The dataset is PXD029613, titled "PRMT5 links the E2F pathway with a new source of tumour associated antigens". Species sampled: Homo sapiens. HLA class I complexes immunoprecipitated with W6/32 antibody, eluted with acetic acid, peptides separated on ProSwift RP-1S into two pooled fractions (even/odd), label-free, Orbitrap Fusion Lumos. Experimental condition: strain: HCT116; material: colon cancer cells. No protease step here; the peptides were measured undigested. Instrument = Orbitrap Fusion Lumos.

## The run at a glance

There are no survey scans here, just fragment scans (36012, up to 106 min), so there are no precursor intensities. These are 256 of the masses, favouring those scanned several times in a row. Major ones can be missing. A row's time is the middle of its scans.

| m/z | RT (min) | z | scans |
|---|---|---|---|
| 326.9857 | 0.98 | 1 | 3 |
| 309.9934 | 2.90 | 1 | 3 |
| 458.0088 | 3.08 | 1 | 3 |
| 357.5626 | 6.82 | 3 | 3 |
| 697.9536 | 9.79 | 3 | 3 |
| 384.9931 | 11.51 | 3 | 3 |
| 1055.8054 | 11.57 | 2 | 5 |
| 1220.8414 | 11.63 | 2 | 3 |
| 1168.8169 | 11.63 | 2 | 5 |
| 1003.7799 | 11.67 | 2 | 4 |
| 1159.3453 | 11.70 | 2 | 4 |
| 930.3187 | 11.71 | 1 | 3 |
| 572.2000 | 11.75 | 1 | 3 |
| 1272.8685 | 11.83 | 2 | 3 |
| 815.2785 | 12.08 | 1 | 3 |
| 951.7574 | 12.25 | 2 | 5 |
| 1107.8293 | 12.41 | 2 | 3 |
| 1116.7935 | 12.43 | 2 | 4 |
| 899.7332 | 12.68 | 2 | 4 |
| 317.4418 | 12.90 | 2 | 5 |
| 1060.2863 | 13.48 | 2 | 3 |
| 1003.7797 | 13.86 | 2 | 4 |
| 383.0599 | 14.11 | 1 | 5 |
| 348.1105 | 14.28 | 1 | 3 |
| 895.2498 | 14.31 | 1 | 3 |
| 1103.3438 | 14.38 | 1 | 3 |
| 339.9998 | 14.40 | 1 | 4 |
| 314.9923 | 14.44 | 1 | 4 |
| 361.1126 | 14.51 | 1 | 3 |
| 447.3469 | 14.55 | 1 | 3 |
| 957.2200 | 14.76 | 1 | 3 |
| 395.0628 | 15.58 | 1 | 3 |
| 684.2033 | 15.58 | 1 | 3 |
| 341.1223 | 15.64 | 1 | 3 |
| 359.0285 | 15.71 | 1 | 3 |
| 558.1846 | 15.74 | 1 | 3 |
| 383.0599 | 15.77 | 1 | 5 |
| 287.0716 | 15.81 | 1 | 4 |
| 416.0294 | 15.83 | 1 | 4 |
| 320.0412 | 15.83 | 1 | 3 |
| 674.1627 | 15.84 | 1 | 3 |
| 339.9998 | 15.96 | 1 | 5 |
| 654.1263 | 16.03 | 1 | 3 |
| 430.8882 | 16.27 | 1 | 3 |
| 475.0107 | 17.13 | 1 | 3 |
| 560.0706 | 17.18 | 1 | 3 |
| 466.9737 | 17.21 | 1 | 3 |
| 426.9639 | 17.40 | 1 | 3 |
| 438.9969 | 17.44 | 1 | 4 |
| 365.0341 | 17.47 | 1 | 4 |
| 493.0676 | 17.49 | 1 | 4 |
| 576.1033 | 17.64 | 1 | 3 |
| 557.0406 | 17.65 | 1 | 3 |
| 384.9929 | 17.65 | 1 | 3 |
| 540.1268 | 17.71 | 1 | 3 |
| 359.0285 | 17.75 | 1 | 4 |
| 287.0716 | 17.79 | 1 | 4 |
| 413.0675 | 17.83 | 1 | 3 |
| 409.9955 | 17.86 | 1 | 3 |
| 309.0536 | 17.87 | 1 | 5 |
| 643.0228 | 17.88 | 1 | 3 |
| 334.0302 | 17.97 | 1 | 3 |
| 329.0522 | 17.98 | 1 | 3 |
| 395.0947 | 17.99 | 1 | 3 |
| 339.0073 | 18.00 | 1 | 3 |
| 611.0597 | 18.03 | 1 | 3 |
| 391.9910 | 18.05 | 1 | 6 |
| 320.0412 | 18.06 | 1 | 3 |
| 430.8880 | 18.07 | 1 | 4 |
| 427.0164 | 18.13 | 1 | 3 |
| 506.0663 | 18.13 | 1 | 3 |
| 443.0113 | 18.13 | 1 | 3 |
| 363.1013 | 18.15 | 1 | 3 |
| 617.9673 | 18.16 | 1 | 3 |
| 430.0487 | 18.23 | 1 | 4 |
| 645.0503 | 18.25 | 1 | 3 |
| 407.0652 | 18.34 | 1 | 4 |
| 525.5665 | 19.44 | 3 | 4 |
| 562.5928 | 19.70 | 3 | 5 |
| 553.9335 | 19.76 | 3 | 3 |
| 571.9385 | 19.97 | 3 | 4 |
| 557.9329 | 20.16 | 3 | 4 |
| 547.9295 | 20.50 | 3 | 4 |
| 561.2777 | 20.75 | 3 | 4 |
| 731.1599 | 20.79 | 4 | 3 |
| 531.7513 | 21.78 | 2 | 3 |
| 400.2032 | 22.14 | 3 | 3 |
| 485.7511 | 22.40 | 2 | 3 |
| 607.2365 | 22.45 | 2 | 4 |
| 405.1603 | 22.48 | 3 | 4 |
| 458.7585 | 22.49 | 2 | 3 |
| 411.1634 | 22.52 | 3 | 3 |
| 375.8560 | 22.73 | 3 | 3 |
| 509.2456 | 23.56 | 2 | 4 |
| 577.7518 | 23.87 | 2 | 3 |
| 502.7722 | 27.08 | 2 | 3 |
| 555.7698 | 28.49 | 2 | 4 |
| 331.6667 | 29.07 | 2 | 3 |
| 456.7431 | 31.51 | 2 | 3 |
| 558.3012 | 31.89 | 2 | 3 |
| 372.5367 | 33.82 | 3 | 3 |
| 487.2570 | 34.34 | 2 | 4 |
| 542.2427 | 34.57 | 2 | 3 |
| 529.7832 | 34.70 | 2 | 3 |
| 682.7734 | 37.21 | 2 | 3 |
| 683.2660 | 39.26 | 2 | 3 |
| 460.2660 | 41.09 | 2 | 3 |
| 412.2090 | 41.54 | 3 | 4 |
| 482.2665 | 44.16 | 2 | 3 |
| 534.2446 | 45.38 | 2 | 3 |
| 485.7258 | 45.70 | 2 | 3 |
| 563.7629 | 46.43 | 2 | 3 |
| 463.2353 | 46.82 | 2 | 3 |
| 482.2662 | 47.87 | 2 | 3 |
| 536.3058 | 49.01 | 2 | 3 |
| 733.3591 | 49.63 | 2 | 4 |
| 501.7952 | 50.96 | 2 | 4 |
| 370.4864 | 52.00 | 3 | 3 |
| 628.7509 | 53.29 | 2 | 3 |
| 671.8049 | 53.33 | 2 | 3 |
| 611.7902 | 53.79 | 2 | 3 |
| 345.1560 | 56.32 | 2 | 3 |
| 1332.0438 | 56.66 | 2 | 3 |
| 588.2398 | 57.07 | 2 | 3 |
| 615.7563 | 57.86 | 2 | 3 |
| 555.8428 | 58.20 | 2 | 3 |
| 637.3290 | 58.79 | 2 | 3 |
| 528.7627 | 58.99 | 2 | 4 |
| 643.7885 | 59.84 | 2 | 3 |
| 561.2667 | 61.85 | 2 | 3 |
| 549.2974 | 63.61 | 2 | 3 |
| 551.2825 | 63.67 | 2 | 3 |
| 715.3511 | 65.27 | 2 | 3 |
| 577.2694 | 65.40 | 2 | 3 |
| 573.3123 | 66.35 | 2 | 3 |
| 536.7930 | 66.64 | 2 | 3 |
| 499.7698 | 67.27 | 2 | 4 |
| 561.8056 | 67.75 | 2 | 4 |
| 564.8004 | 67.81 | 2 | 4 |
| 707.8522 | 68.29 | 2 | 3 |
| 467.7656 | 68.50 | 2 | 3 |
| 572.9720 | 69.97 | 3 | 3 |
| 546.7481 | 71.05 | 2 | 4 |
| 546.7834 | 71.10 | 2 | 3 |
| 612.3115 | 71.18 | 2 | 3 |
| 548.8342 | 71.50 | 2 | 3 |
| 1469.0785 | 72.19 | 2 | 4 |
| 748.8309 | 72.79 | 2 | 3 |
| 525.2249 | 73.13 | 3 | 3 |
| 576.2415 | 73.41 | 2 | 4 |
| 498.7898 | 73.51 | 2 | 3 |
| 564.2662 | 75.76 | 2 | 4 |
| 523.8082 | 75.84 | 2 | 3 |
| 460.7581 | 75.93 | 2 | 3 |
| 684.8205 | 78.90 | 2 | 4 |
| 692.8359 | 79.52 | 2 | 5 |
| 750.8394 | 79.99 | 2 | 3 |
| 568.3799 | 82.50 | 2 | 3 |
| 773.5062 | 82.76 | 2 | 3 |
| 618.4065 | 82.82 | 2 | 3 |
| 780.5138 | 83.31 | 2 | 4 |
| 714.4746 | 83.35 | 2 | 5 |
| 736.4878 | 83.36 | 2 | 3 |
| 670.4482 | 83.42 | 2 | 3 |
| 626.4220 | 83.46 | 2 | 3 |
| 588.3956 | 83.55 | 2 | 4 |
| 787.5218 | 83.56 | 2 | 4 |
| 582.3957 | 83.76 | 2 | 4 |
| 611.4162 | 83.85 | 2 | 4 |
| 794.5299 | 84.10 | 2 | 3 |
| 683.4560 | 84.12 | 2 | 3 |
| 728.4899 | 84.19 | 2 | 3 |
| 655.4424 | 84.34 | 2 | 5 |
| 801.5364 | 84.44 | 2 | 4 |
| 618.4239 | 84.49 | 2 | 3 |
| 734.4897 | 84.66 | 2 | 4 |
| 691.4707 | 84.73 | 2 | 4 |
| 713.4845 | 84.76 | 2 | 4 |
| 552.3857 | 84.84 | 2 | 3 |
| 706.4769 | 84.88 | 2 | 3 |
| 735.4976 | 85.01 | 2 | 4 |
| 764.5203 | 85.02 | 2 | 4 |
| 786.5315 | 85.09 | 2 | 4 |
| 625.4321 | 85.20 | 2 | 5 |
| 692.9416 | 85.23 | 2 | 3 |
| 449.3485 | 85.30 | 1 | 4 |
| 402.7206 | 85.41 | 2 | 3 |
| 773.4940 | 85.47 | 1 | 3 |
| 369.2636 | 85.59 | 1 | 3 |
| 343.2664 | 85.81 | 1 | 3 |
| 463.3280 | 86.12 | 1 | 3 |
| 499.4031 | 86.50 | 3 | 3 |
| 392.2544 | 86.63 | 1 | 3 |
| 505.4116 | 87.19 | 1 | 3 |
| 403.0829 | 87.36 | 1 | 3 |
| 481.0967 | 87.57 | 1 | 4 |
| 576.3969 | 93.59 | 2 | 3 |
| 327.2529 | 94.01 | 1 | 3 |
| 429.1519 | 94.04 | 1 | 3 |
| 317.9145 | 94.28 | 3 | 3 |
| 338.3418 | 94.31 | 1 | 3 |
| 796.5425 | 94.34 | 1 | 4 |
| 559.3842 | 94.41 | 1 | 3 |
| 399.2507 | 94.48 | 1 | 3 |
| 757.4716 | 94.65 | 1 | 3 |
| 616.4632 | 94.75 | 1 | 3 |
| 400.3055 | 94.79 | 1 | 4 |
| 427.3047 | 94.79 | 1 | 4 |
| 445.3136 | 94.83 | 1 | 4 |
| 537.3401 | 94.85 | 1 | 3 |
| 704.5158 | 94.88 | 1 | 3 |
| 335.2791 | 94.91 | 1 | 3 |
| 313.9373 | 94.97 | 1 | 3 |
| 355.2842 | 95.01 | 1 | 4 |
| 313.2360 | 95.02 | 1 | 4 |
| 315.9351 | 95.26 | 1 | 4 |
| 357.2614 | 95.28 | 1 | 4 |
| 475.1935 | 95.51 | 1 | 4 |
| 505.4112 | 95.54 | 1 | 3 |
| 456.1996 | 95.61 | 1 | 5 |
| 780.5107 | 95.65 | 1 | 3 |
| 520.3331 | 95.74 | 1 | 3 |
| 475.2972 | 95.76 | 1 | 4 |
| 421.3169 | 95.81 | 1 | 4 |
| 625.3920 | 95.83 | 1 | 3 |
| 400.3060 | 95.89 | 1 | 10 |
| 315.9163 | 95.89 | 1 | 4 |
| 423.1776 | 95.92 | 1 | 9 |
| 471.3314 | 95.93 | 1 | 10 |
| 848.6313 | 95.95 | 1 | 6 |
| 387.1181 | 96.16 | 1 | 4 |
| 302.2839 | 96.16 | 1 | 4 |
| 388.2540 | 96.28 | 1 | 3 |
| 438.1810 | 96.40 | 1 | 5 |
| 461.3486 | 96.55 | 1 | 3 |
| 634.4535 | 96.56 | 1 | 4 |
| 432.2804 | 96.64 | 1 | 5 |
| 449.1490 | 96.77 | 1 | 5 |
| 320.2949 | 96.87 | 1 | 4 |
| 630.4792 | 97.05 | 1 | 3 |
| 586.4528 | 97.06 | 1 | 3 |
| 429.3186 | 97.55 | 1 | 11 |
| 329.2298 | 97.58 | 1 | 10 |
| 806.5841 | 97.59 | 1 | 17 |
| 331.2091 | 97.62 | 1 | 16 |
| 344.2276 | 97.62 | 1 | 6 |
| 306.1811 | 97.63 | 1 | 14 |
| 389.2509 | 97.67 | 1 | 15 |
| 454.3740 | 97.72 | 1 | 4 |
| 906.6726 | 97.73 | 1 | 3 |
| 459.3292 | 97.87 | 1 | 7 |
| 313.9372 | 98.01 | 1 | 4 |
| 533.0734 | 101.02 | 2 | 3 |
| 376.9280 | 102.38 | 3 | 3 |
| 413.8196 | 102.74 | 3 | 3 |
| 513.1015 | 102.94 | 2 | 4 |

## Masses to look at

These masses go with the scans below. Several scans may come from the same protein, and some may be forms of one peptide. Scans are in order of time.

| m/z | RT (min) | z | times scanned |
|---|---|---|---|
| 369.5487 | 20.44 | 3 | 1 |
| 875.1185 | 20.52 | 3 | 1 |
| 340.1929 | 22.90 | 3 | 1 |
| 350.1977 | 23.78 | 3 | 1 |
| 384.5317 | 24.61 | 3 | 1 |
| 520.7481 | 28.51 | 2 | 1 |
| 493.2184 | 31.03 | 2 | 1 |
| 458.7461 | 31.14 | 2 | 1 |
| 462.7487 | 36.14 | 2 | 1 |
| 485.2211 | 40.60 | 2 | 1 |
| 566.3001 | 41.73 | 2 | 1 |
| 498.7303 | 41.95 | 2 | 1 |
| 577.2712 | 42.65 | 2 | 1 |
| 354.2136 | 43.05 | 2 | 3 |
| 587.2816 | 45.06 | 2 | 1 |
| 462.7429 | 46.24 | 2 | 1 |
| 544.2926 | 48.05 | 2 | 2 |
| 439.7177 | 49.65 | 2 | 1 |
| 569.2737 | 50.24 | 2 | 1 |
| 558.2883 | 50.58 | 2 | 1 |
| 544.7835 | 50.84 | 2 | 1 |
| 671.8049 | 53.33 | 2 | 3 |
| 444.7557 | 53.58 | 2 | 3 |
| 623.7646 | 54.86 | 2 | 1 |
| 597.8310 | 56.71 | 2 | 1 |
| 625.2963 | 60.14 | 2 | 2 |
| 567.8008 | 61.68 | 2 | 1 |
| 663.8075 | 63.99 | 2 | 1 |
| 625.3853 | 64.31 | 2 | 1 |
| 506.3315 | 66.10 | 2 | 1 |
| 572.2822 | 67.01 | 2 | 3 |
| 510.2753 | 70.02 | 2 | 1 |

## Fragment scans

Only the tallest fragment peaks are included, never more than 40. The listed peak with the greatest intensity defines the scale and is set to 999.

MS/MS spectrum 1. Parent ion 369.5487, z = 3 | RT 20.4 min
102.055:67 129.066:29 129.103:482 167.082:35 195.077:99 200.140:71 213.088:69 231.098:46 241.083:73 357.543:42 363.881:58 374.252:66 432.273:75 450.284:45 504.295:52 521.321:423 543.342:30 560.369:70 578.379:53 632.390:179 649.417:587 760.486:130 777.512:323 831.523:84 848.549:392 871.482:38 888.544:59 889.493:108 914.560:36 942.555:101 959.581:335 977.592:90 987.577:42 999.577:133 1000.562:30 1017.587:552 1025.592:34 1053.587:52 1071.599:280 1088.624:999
Putative peptide: EEAKKFRKA
Match confidence: 0.99
Other candidates: nothing close
From: Actin nucleation-promoting factor WASL (WASL, O00401)
Annotation: 374.252 (y3), 521.321 (y4), 649.417 (y5), 777.512 (y6), 848.549 (y7), 977.592 (y8), 889.493 (b7), 1017.587 (b8), 200.140 (y2-H2O), 504.295 (y4-NH3), 632.390 (y5-NH3), 760.486 (y6-NH3), 831.523 (y7-NH3), 959.581 (y8-H2O), 241.083 (b2-H2O), 871.482 (b7-H2O), 999.577 (b8-H2O), 1000.562 (b8-NH3), 102.055 (a1), 231.098 (a2), 432.273 (int KFR), 560.369 (int KKFR)

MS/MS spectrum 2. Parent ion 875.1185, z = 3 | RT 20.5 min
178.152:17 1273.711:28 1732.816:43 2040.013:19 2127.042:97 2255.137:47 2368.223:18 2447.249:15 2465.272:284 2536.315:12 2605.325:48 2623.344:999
Putative peptide: SAPLKSSGQHQNDKGKNVRQRNSS
Match confidence: 0.90
Other candidates: nothing close
From: Basigin (BSG, P35613)
Annotation: 1273.711 (y11), 2040.013 (y18), 2127.042 (y19), 2255.137 (y20), 2368.223 (y21), 2465.272 (y22), 2536.315 (y23), 2447.249 (y22-H2O), 2623.344 (precursor)

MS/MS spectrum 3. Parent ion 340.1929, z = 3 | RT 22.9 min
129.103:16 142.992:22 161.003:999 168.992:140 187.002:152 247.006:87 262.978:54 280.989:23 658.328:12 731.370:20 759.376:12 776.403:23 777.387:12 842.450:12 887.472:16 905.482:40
Putative peptide: RTDRETKL
Match confidence: 0.90
Other candidates: nothing close
From: Cyclin-dependent kinase 6 (CDK6, Q00534)
Annotation: 658.328 (b5), 759.376 (b6), 887.472 (b7)

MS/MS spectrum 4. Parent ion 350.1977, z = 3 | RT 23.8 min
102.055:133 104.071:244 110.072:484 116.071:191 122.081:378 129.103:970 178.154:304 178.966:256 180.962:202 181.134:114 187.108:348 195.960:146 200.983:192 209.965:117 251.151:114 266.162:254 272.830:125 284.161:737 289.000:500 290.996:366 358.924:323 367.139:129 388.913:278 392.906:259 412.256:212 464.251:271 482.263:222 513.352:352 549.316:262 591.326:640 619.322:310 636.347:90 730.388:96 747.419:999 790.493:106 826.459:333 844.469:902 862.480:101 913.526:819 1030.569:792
Putative peptide: EEKLHKPPA
Match confidence: 0.99
Other candidates: nothing close
From: Monocarboxylate transporter 4 (SLC16A3, O15427)
Annotation: 187.108 (y2), 284.161 (y3), 412.256 (y4), 549.316 (y5), 790.493 (y7), 862.480 (b7), 482.263 (b4-H2O), 619.322 (b5-H2O), 747.419 (b6-H2O), 844.469 (b7-H2O), 102.055 (a1), 110.072 (Imm-H)

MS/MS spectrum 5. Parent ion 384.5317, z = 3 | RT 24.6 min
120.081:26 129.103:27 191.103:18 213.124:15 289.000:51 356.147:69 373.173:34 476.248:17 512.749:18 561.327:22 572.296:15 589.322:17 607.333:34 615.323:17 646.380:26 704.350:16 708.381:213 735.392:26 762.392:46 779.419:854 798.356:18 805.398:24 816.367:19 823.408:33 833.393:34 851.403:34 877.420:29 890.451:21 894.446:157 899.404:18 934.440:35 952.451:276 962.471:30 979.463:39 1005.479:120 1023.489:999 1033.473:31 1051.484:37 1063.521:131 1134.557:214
Putative peptide: KEDFRRETA
Match confidence: 0.99
Other candidates: nothing close
From: SUN domain-containing protein 2 (SUN2, Q9UH99)
Annotation: 191.103 (y2), 476.248 (y4), 779.419 (y6), 894.446 (y7), 1023.489 (y8), 373.173 (b3), 615.323 (y5-NH3), 762.392 (y6-NH3), 877.420 (y7-NH3), 1005.479 (y8-H2O), 356.147 (b3-NH3), 589.322 (int FRRE), 120.081 (Imm-F)

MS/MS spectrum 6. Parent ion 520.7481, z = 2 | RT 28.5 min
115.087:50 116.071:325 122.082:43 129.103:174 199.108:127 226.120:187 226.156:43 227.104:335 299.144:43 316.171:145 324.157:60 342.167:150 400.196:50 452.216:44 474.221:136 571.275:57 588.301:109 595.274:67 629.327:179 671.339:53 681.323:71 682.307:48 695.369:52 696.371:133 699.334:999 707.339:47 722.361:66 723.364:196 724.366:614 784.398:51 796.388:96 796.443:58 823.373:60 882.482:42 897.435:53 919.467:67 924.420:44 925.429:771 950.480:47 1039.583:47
Putative peptide: KESEPQPEP
Match confidence: 0.99
Other candidates: nothing close
From: Pinin (PNN, Q9H307)
Annotation: 116.071 (y1), 342.167 (y3), 474.221 (b4), 571.275 (b5), 699.334 (b6), 796.388 (b7), 925.429 (b8), 227.104 (y2-H2O), 324.157 (y3-H2O), 452.216 (y4-H2O), 681.323 (b6-H2O), 682.307 (b6-NH3), 671.339 (a6), 897.435 (a8), 226.120 (int PQ)

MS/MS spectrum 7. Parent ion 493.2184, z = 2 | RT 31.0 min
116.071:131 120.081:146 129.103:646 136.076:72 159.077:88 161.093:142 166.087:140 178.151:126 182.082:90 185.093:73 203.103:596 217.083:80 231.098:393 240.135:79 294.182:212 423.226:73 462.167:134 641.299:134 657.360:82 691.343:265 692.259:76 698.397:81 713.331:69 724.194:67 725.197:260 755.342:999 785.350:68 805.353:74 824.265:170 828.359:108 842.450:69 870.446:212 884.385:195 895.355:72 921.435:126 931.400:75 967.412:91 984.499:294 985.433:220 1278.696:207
Putative peptide: TENM(ox)AEKF
Match confidence: 0.99
Other candidates: nothing close
From: Vacuolar protein sorting-associated protein 37B (VPS37B, Q9H9H4)
Annotation: 166.087 (y1), 294.182 (y2), 423.226 (y3), 641.299 (y5), 755.342 (y6), 884.385 (y7), 231.098 (b2), 692.259 (b6), 691.343 (y6-CH4SO), 203.103 (a2), 985.433 (precursor), 462.167 (int ENM(ox)A), 120.081 (Imm-F)

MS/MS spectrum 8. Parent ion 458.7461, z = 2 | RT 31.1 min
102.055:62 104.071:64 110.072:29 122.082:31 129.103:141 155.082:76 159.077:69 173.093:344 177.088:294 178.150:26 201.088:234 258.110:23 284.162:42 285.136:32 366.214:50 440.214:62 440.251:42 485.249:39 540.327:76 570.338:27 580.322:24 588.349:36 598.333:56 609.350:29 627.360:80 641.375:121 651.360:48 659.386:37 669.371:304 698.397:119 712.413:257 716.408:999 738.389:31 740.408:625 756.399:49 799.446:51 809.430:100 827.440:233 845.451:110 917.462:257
Putative peptide: AEGARIAASA
Match confidence: 0.99
Other candidates: nothing close
From: Laminin subunit alpha-5 (LAMA5, O15230)
Annotation: 177.088 (y2), 588.349 (y6), 659.386 (y7), 716.408 (y8), 845.451 (y9), 201.088 (b2), 258.110 (b3), 485.249 (b5), 598.333 (b6), 669.371 (b7), 740.408 (b8), 827.440 (b9), 159.077 (y2-H2O), 570.338 (y6-H2O), 641.375 (y7-H2O), 698.397 (y8-H2O), 580.322 (b6-H2O), 651.360 (b7-H2O), 809.430 (b9-H2O), 173.093 (a2), 712.413 (a8), 799.446 (a9), 102.055 (Imm-E)

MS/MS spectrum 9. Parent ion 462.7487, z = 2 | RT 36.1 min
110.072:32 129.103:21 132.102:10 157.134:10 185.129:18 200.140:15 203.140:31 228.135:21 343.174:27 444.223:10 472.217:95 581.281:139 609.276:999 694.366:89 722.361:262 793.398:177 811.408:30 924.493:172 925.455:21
Putative peptide: RADEHIAL
Match confidence: 0.98
Other candidates: nothing close
From: TIR domain-containing adapter molecule 1 (TICAM1, Q8IUC6)
Annotation: 132.102 (y1), 203.140 (y2), 343.174 (b3), 472.217 (b4), 609.276 (b5), 722.361 (b6), 793.398 (b7), 185.129 (y2-H2O), 444.223 (a4), 581.281 (a5), 694.366 (a6), 924.493 (precursor), 110.072 (Imm-H)

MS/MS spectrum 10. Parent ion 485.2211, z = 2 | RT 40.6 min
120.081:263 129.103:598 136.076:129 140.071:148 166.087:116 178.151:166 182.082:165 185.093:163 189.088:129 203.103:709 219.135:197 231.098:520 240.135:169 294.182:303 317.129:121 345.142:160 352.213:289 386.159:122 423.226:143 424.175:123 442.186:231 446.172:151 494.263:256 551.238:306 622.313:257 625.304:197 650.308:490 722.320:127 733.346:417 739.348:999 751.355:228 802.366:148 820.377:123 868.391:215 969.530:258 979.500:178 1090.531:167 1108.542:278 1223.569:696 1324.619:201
Against scan 7, the neutral mass is about 15.99 Da lighter. The peaks in common include that scan's b2, y1, y2 and y3. Moved by the same mass: scan 7's y5 to 625.304, y6 to 739.348, y7 to 868.391.
Putative peptide: TENMAEKF
Match confidence: 0.99
Other candidates: nothing close
From: Vacuolar protein sorting-associated protein 37B (VPS37B, Q9H9H4)
Annotation: 166.087 (y1), 294.182 (y2), 423.226 (y3), 494.263 (y4), 625.304 (y5), 739.348 (y6), 868.391 (y7), 231.098 (b2), 345.142 (b3), 722.320 (y6-NH3), 203.103 (a2), 317.129 (int NMA), 446.172 (int ENMA), 120.081 (Imm-F)

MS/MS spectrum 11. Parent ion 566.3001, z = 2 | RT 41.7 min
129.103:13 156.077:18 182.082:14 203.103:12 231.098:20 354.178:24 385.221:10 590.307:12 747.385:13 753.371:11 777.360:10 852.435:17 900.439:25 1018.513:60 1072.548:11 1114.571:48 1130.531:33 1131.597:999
Putative peptide: unassigned
Seems to contain ions of: TEFYHVPTH, 2+, precursor 565.77. Ions: 156.077 (y1), 231.098 (b2), 354.178 (y3), 590.307 (y5), 753.371 (y6), 777.360 (b6), 900.439 (y7)

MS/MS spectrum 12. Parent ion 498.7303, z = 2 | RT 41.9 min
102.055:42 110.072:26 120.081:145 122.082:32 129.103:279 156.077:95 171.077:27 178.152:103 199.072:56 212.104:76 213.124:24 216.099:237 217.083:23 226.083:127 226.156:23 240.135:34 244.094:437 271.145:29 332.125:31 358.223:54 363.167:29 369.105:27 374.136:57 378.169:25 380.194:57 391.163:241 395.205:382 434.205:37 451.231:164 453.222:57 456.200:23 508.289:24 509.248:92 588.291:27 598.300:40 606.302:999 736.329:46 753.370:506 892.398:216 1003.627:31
Putative peptide: NEFPNPAAH
Match confidence: 0.99
Other candidates: nothing close
From: Mediator of RNA polymerase II transcription subunit 23 (MED23, Q9ULK4)
Annotation: 156.077 (y1), 395.205 (y4), 509.248 (y5), 606.302 (y6), 753.370 (y7), 244.094 (b2), 391.163 (b3), 226.083 (b2-H2O), 374.136 (b3-NH3), 216.099 (a2), 363.167 (a3), 212.104 (int PN), 240.135 (int PAA), 380.194 (int PNPA), 451.231 (int PNPAA), 102.055 (Imm-E), 110.072 (Imm-H), 120.081 (Imm-F)

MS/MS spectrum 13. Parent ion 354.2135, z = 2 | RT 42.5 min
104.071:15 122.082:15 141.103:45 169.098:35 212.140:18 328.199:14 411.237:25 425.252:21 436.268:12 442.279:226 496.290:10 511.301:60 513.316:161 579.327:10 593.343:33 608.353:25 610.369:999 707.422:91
Putative peptide: KGAAPAPP-(amid)
Match confidence: 0.90
Other candidates: nothing close
From: Treacle protein (TCOF1, Q13428)
Annotation: 212.140 (y2), 579.327 (y7), 328.199 (b4), 425.252 (b5), 496.290 (b6), 593.343 (b7), 169.098 (b2-NH3), 707.422 (precursor)

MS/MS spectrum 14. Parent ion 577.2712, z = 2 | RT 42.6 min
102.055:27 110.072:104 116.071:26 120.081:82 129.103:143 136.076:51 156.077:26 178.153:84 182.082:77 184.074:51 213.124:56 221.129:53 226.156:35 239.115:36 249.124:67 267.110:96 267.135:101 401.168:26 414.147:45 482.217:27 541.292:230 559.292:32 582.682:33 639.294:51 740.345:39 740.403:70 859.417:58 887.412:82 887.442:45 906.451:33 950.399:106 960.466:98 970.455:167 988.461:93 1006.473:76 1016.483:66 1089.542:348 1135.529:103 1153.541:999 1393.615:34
Putative peptide: HEM(ox)PKTFTF
Match confidence: 0.99
Other candidates: nothing close
From: Kinesin-like protein KIF3B (KIF3B, O15066)
Annotation: 267.135 (y2), 740.403 (y6), 887.442 (y7), 1016.483 (y8), 267.110 (b2), 414.147 (b3), 639.294 (b5), 740.345 (b6), 887.412 (b7), 988.461 (b8), 249.124 (y2-H2O), 970.455 (b8-H2O), 239.115 (a2), 859.417 (a7), 960.466 (a8), 1153.541 (precursor), 102.055 (Imm-E), 110.072 (Imm-H), 120.081 (Imm-F)

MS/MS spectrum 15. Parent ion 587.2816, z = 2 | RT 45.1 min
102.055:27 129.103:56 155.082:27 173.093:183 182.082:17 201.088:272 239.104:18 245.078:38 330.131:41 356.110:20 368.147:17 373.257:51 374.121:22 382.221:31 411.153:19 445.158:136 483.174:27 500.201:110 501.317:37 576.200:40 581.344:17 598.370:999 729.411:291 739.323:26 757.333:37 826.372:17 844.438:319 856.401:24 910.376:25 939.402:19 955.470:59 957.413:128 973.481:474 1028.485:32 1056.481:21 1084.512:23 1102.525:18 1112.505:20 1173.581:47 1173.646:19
Putative peptide: AEEDMPQRVV
Match confidence: 0.99
Other candidates: nothing close
From: Mediator of DNA damage checkpoint protein 1 (MDC1, Q14676)
Annotation: 373.257 (y3), 501.317 (y4), 598.370 (y5), 729.411 (y6), 844.438 (y7), 973.481 (y8), 1102.525 (y9), 201.088 (b2), 330.131 (b3), 445.158 (b4), 576.200 (b5), 957.413 (b8), 1056.481 (b9), 581.344 (y5-NH3), 955.470 (y8-H2O), 1084.512 (y9-H2O), 939.402 (b8-H2O), 173.093 (a2), 1028.485 (a9), 245.078 (int ED), 356.110 (int EED-H2O), 374.121 (int EED), 382.221 (int PQR), 102.055 (Imm-E)

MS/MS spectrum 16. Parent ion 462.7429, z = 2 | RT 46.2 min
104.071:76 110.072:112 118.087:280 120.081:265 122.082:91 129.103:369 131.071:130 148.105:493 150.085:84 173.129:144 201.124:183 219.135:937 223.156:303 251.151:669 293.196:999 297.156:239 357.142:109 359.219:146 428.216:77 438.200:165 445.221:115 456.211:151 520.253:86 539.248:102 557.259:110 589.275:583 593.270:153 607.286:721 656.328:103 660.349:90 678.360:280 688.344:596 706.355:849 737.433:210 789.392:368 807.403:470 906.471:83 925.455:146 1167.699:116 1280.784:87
Putative peptide: HLPDGSVTV
Match confidence: 0.95
Other candidates: nothing close
From: Integrator complex subunit 11 (INTS11, Q5TA45)
Annotation: 118.087 (y1), 219.135 (y2), 251.151 (b2), 520.253 (b5), 607.286 (b6), 706.355 (b7), 807.403 (b8), 201.124 (y2-H2O), 656.328 (y7-H2O), 445.221 (b4-H2O), 589.275 (b6-H2O), 688.344 (b7-H2O), 789.392 (b8-H2O), 223.156 (a2), 678.360 (a7), 357.142 (int PDGS), 456.211 (int PDGSV), 557.259 (int PDGSVT), 110.072 (Imm-H)

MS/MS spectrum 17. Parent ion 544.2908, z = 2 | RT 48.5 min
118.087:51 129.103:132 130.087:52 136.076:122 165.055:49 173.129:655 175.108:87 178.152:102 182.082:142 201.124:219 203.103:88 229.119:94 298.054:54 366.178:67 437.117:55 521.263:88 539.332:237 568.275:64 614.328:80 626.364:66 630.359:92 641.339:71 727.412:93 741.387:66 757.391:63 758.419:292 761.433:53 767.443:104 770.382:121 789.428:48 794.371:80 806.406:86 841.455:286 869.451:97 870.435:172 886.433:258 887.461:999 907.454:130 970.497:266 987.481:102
Putative peptide: SLEQRLNEV
Match confidence: 0.99
Other candidates: nothing close
From: Serine/threonine-protein kinase N2 (PKN2, Q16513)
Annotation: 118.087 (y1), 630.359 (y5), 758.419 (y6), 887.461 (y7), 201.124 (b2), 614.328 (b5), 727.412 (b6), 841.455 (b7), 970.497 (b8), 229.119 (y2-H2O), 741.387 (y6-NH3), 869.451 (y7-H2O), 870.435 (y7-NH3), 173.129 (a2)
Probable co-eluting peptide: TTEVHPELY, 2+, precursor 544.77. Ions: 182.082 (y1), 203.103 (b2), 521.263 (y4), 568.275 (b5), 757.391 (y6), 794.371 (b7), 886.433 (y7), 907.454 (b8), 987.481 (y8)

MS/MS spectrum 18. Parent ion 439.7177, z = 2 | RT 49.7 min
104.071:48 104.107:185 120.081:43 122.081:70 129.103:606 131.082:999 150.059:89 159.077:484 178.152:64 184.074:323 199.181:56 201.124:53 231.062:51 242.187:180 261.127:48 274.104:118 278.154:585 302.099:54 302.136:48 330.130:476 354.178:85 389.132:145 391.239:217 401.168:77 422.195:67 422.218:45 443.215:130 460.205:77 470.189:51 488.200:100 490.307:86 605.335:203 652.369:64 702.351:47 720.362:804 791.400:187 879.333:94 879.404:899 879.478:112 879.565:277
Putative peptide: SADDVIKM
Match confidence: 0.99
Other candidates: nothing close
From: Kinesin-like protein KIF2C (KIF2C, Q99661)
Annotation: 150.059 (y1), 278.154 (y2), 391.239 (y3), 490.307 (y4), 605.335 (y5), 720.362 (y6), 791.400 (y7), 159.077 (b2), 274.104 (b3), 389.132 (b4), 488.200 (b5), 261.127 (y2-NH3), 702.351 (y6-H2O), 470.189 (b5-H2O), 131.082 (a2), 460.205 (a5), 231.062 (int DD), 242.187 (int IK), 302.099 (int ADD), 330.130 (int DDV), 401.168 (int ADDV), 443.215 (int DDVI)

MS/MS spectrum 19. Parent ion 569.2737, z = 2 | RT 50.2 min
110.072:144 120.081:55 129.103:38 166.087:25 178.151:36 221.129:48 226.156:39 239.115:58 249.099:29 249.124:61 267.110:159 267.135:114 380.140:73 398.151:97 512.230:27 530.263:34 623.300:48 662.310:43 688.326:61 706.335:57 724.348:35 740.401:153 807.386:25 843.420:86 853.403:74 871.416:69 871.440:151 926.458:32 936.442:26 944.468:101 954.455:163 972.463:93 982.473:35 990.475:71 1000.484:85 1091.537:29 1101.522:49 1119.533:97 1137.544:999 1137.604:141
Against scan 14, the neutral mass is about 16.00 Da lighter. Shared peaks include that scan's b2, y2 and y6. Moved by the same mass: scan 14's b3 to 398.151, b5 to 623.300, b6 to 724.348, b7 to 871.416, b8 to 972.463.
Putative peptide: HEMPKTFTF
Match confidence: 0.99
Other candidates: nothing close
From: Kinesin-like protein KIF3B (KIF3B, O15066)
Annotation: 166.087 (y1), 267.135 (y2), 740.401 (y6), 871.440 (y7), 1000.484 (y8), 267.110 (b2), 398.151 (b3), 623.300 (b5), 724.348 (b6), 871.416 (b7), 972.463 (b8), 249.124 (y2-H2O), 982.473 (y8-H2O), 249.099 (b2-H2O), 380.140 (b3-H2O), 706.335 (b6-H2O), 853.403 (b7-H2O), 954.455 (b8-H2O), 239.115 (a2), 843.420 (a7), 944.468 (a8), 1137.544 (precursor), 226.156 (int PK), 110.072 (Imm-H), 120.081 (Imm-F)

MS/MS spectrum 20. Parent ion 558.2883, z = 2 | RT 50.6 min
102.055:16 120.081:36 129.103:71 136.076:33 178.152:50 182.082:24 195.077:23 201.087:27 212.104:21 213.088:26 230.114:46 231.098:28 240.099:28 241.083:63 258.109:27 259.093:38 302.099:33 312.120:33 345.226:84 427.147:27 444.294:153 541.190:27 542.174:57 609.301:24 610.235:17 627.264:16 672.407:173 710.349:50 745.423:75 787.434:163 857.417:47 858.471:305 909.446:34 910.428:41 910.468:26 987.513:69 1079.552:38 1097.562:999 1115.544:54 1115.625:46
Putative peptide: QEADDIVRVA
Match confidence: 0.99
Other candidates: nothing close
From: Laminin subunit gamma-1 (LAMC1, P11047)
Annotation: 345.226 (y3), 444.294 (y4), 672.407 (y6), 787.434 (y7), 858.471 (y8), 987.513 (y9), 258.109 (b2), 240.099 (b2-H2O), 241.083 (b2-NH3), 312.120 (b3-NH3), 427.147 (b4-NH3), 541.190 (b5-H2O), 542.174 (b5-NH3), 909.446 (b8-H2O), 910.428 (b8-NH3), 230.114 (a2), 201.087 (int EA), 302.099 (int ADD), 102.055 (Imm-E)

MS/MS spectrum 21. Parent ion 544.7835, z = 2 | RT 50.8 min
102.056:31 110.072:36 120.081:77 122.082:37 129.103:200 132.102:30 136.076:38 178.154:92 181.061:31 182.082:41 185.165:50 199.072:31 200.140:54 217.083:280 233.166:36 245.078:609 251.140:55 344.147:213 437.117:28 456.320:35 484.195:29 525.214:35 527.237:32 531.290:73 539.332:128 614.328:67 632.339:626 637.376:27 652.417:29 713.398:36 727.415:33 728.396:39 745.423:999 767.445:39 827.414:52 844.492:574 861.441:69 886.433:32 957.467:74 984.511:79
Putative peptide: DEVITRNEL
Match confidence: 0.99
Other candidates: nothing close
From: DDB1- and CUL4-associated factor 6 (DCAF6, Q58WW2)
Annotation: 132.102 (y1), 531.290 (y4), 632.339 (y5), 745.423 (y6), 844.492 (y7), 245.078 (b2), 344.147 (b3), 957.467 (b8), 614.328 (y5-H2O), 727.415 (y6-H2O), 728.396 (y6-NH3), 217.083 (a2), 102.056 (Imm-E)

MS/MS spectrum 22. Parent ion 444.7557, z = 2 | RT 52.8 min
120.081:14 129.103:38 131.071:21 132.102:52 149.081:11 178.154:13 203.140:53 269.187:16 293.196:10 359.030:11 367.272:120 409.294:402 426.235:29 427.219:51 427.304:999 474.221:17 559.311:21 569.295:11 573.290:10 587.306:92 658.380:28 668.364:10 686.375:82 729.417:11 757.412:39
Putative peptide: KTDEIVAL
Match confidence: 0.90
Other candidates: nothing close
From: Cyclin-dependent kinase 11A (CDK11A, Q9UQ88) (or a close relative)
Annotation: 132.102 (y1), 203.140 (y2), 474.221 (b4), 587.306 (b5), 686.375 (b6), 757.412 (b7), 569.295 (b5-H2O), 668.364 (b6-H2O), 559.311 (a5), 658.380 (a6), 729.417 (a7)

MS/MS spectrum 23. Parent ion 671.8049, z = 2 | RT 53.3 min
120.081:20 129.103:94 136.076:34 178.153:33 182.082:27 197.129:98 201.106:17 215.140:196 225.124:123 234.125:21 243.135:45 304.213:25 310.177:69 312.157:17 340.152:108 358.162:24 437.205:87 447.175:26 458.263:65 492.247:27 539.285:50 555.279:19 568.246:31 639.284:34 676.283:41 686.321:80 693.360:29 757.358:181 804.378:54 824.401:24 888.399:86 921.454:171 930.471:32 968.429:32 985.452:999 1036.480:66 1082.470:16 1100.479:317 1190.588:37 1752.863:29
Putative peptide: ELDPMAM(ox)TQKY
Match confidence: 0.99
Other candidates: nothing close
From: Splicing factor 3B subunit 2 (SF3B2, Q13435)
Annotation: 182.082 (y1), 310.177 (y2), 539.285 (y4), 686.321 (y5), 757.358 (y6), 888.399 (y7), 985.452 (y8), 1100.479 (y9), 243.135 (b2), 358.162 (b3), 693.360 (y6-CH4SO), 824.401 (y7-CH4SO), 921.454 (y8-CH4SO), 968.429 (y8-NH3), 1036.480 (y9-CH4SO), 1082.470 (y9-H2O), 225.124 (b2-H2O), 340.152 (b3-H2O), 437.205 (b4-H2O), 568.246 (b5-H2O), 639.284 (b6-H2O), 215.140 (a2), 447.175 (int PMAM(ox)), 676.283 (int PMAM(ox)TQ), 136.076 (Imm-Y)

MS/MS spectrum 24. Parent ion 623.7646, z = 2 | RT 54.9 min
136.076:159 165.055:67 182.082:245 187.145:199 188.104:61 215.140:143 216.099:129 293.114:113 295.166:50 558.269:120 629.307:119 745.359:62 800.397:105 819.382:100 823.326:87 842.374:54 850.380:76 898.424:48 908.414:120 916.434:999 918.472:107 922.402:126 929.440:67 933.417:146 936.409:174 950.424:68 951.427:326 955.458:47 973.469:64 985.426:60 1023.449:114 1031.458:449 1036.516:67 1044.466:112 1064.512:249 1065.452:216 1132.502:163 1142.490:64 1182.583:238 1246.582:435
Putative peptide: DSDEGRYIEY
Match confidence: 0.99
Other candidates: nothing close
From: Proton myo-inositol cotransporter (SLC2A13, Q96QE2)
Annotation: 182.082 (y1), 800.397 (y6), 929.440 (y7), 1044.466 (y8), 823.326 (b7), 936.409 (b8), 1065.452 (b9), 293.114 (y2-H2O), 908.414 (a8), 136.076 (Imm-Y)

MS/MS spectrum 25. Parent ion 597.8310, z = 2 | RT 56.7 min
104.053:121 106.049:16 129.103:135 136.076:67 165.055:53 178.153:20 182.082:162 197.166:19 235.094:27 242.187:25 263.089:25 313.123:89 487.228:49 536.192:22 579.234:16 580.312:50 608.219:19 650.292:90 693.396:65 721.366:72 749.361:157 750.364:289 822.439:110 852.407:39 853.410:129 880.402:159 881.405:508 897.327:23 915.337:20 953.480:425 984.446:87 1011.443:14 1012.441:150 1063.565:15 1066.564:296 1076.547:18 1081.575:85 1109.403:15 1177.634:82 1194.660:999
Putative peptide: KLMELYERL
Match confidence: 0.99
Other candidates: nothing close
From: ATP-binding cassette sub-family F member 2 (ABCF2, Q9UG63)
Annotation: 580.312 (y4), 693.396 (y5), 822.439 (y6), 953.480 (y7), 1066.564 (y8), 242.187 (b2), 1063.565 (b8), 1194.660 (precursor), 104.053 (Imm-M), 136.076 (Imm-Y)
Probable co-eluting peptide: TRNDYVMMY, 2+, precursor 596.76. Ions: 182.082 (y1), 313.123 (y2), 487.228 (b4), 650.292 (b5), 749.361 (b6), 880.402 (b7), 1011.443 (b8)

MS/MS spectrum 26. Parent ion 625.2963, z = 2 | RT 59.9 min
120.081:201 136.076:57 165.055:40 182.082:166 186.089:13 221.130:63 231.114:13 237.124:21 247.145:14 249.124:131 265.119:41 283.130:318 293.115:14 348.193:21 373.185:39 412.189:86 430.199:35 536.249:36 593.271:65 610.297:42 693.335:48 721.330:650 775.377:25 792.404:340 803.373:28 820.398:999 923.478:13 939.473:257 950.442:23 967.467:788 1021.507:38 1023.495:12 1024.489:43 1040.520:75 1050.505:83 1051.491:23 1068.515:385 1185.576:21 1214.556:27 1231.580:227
Putative peptide: RTDYGQVFTY
Match confidence: 0.99
Other candidates: nothing close
From: Unconventional myosin-X (MYO10, Q9HD67)
Annotation: 182.082 (y1), 283.130 (y2), 430.199 (y3), 373.185 (b3), 536.249 (b4), 593.271 (b5), 721.330 (b6), 820.398 (b7), 967.467 (b8), 1068.515 (b9), 265.119 (y2-H2O), 412.189 (y3-H2O), 803.373 (b7-NH3), 950.442 (b8-NH3), 1050.505 (b9-H2O), 1051.491 (b9-NH3), 693.335 (a6), 792.404 (a7), 939.473 (a8), 1040.520 (a9), 186.089 (int GQ), 221.130 (int FT-CO), 231.114 (int FT-H2O), 247.145 (int VF), 249.124 (int FT), 348.193 (int VFT), 120.081 (Imm-F), 136.076 (Imm-Y)

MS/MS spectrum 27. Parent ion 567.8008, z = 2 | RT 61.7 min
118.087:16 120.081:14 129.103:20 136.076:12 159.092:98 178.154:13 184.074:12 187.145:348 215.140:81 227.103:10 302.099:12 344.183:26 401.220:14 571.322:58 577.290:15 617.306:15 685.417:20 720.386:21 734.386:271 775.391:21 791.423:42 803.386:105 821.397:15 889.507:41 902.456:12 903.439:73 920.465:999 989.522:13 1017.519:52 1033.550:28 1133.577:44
Putative peptide: TLWYRAPEV
Match confidence: 0.99
Other candidates: nothing close
From: Cyclin-dependent kinase 6 (CDK6, Q00534) (or a close relative)
Annotation: 118.087 (y1), 344.183 (y3), 571.322 (y5), 734.386 (y6), 920.465 (y7), 1033.550 (y8), 215.140 (b2), 401.220 (b3), 720.386 (b5), 791.423 (b6), 1017.519 (b8), 902.456 (y7-H2O), 903.439 (y7-NH3), 187.145 (a2), 989.522 (a8), 227.103 (int PE), 577.290 (int WYRA), 136.076 (Imm-Y), 159.092 (Imm-W)

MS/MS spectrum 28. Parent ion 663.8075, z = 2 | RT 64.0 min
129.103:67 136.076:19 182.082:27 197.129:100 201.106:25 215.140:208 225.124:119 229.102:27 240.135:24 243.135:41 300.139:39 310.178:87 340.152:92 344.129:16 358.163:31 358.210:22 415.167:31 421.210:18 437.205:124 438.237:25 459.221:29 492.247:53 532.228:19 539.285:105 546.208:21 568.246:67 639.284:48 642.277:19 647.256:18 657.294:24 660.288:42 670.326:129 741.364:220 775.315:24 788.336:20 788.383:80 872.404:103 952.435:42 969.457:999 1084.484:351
Compared with scan 23, the neutral mass is about 15.99 Da lighter. Shared peaks include that scan's b2, b3, y1, y2 and y4. Shifted by that mass: scan 23's y5 to 670.326, y6 to 741.364, y7 to 872.404, y8 to 969.457, y9 to 1084.484.
Putative peptide: ELDPMAMTQKY
Match confidence: 0.99
Other candidates: nothing close
From: Splicing factor 3B subunit 2 (SF3B2, Q13435)
Annotation: 182.082 (y1), 310.178 (y2), 438.237 (y3), 539.285 (y4), 670.326 (y5), 741.364 (y6), 872.404 (y7), 969.457 (y8), 1084.484 (y9), 243.135 (b2), 358.163 (b3), 657.294 (b6), 788.336 (b7), 421.210 (y3-NH3), 952.435 (y8-NH3), 225.124 (b2-H2O), 340.152 (b3-H2O), 437.205 (b4-H2O), 568.246 (b5-H2O), 639.284 (b6-H2O), 215.140 (a2), 201.106 (int PM-CO), 229.102 (int PM), 300.139 (int PMA), 344.129 (int DPM), 358.210 (int TQK), 415.167 (int DPMA), 532.228 (int PMAMT), 660.288 (int PMAMTQ), 136.076 (Imm-Y)

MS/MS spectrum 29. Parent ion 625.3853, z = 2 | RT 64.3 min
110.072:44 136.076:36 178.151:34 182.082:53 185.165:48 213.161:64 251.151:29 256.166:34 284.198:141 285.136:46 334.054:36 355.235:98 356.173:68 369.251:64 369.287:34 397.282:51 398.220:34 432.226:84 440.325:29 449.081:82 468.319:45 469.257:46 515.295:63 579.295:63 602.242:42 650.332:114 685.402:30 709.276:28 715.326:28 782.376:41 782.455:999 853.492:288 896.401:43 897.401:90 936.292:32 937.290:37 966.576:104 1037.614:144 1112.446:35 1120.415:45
Putative peptide: VLALAPGLPTARA
Match confidence: 0.98
Other candidates: nothing close
From: Neudesin (NENF, Q9UMX5)
Annotation: 515.295 (y5), 685.402 (y7), 782.455 (y8), 853.492 (y9), 966.576 (y10), 1037.614 (y11), 213.161 (b2), 284.198 (b3), 397.282 (b4), 468.319 (b5), 185.165 (a2), 369.287 (a4), 440.325 (a5), 256.166 (int ALA), 369.251 (int LALA)

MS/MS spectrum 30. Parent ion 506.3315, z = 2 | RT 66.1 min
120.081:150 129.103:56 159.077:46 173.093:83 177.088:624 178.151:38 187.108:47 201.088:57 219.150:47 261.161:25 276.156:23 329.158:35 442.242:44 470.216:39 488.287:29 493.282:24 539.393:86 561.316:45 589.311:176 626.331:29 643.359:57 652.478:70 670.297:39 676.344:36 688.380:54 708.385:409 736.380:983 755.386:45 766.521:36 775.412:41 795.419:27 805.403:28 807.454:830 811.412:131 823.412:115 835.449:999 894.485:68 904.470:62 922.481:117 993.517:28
Putative peptide: KLALLINQV
Match confidence: 0.90
Other candidates: nothing close
From: Sodium/iodide cotransporter (SLC5A5, Q92911)
Annotation: 539.393 (b5), 652.478 (b6), 766.521 (b7)

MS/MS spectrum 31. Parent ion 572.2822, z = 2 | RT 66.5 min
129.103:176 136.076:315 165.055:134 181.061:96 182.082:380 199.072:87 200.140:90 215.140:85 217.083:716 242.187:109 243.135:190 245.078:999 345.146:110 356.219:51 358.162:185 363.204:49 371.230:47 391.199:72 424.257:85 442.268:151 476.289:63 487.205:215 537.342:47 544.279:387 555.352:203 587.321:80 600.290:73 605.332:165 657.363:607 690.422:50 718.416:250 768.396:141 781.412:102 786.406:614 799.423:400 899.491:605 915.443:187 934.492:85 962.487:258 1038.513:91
Putative peptide: DELEIKAYY
Match confidence: 0.99
Other candidates: nothing close
From: Integrator complex subunit 11 (INTS11, Q5TA45)
Annotation: 182.082 (y1), 345.146 (y2), 544.279 (y4), 657.363 (y5), 786.406 (y6), 899.491 (y7), 245.078 (b2), 358.162 (b3), 487.205 (b4), 600.290 (b5), 799.423 (b7), 962.487 (b8), 768.396 (y6-H2O), 781.412 (b7-H2O), 217.083 (a2), 934.492 (a8), 200.140 (int KA), 215.140 (int EL-CO), 242.187 (int IK), 243.135 (int EL), 356.219 (int LEI), 363.204 (int KAY), 371.230 (int EIK), 442.268 (int EIKA), 476.289 (int IKAY), 136.076 (Imm-Y)

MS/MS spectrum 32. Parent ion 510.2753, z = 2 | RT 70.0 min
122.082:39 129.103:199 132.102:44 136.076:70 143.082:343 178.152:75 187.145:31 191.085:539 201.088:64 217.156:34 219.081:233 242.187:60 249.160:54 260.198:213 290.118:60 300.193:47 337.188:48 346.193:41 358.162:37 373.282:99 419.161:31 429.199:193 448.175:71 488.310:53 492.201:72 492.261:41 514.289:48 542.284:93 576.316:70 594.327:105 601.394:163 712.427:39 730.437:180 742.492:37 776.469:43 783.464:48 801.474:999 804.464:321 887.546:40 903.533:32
Putative peptide: SMAELDIKL
Match confidence: 0.99
Other candidates: nothing close
From: RAD50-interacting protein 1 (RINT1, Q6NUQ1)
Annotation: 132.102 (y1), 260.198 (y2), 373.282 (y3), 488.310 (y4), 601.394 (y5), 730.437 (y6), 801.474 (y7), 219.081 (b2), 290.118 (b3), 419.161 (b4), 242.187 (y2-H2O), 712.427 (y6-H2O), 783.464 (y7-H2O), 191.085 (a2), 201.088 (int AE), 358.162 (int ELD), 429.199 (int AELD)

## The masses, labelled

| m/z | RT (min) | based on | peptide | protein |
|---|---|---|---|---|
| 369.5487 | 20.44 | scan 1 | EEAKKFRKA | WASL |
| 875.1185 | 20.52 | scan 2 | SAPLKSSGQHQNDKGKNVRQRNSS | BSG |
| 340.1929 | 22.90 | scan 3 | RTDRETKL | CDK6 |
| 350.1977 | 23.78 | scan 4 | EEKLHKPPA | SLC16A3 |
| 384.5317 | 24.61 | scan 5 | KEDFRRETA | SUN2 |
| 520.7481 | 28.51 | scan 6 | KESEPQPEP | PNN |
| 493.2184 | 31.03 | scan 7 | TENM(ox)AEKF | VPS37B |
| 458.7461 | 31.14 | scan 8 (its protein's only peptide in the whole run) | AEGARIAASA | LAMA5 (rests on one peptide) |
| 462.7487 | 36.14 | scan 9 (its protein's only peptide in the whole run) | RADEHIAL | TICAM1 (rests on one peptide) |
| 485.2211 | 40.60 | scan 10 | TENMAEKF | VPS37B |
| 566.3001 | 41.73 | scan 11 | no label | - |
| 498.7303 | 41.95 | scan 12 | NEFPNPAAH | MED23 |
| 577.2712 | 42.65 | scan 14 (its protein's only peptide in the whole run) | HEM(ox)PKTFTF | KIF3B (rests on one peptide) |
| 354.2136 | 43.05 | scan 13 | KGAAPAPP-(amid) | TCOF1 |
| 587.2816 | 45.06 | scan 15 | AEEDMPQRVV | MDC1 |
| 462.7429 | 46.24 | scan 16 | HLPDGSVTV | INTS11 |
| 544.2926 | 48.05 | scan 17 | SLEQRLNEV | PKN2 |
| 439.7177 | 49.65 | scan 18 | SADDVIKM | KIF2C |
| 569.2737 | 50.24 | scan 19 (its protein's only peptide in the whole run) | HEMPKTFTF | KIF3B (rests on one peptide) |
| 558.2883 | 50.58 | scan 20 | QEADDIVRVA | LAMC1 |
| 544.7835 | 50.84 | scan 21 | DEVITRNEL | DCAF6 |
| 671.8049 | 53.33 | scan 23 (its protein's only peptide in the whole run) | ELDPMAM(ox)TQKY | SF3B2 (rests on one peptide) |
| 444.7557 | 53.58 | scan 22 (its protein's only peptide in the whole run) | KTDEIVAL | CDK11A (or a close relative) (rests on one peptide) |
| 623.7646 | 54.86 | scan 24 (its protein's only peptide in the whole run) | DSDEGRYIEY | SLC2A13 (rests on one peptide) |
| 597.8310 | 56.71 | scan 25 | KLMELYERL | ABCF2 |
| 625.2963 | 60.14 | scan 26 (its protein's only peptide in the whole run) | RTDYGQVFTY | MYO10 (rests on one peptide) |
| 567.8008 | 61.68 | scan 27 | TLWYRAPEV | CDK6 (or a close relative) |
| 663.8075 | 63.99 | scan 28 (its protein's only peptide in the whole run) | ELDPMAMTQKY | SF3B2 (rests on one peptide) |
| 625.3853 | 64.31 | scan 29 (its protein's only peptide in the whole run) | VLALAPGLPTARA | NENF (rests on one peptide) |
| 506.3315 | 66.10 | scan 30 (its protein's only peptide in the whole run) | KLALLINQV | SLC5A5 (rests on one peptide) |
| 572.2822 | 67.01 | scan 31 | DELEIKAYY | INTS11 |
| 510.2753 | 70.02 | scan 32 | SMAELDIKL | RINT1 |

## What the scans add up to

- Scans 3 and 27: 2 peptides of Cyclin-dependent kinase 6 (CDK6, Q00534). These scans cover residues 87-94 and 182-190 of its 326 residues. 1 of the peptides could also come from a close relative.
- Scans 16 and 31: 2 peptides of Integrator complex subunit 11 (INTS11, Q5TA45). These scans cover residues 146-154 and 545-553 of its 600 residues.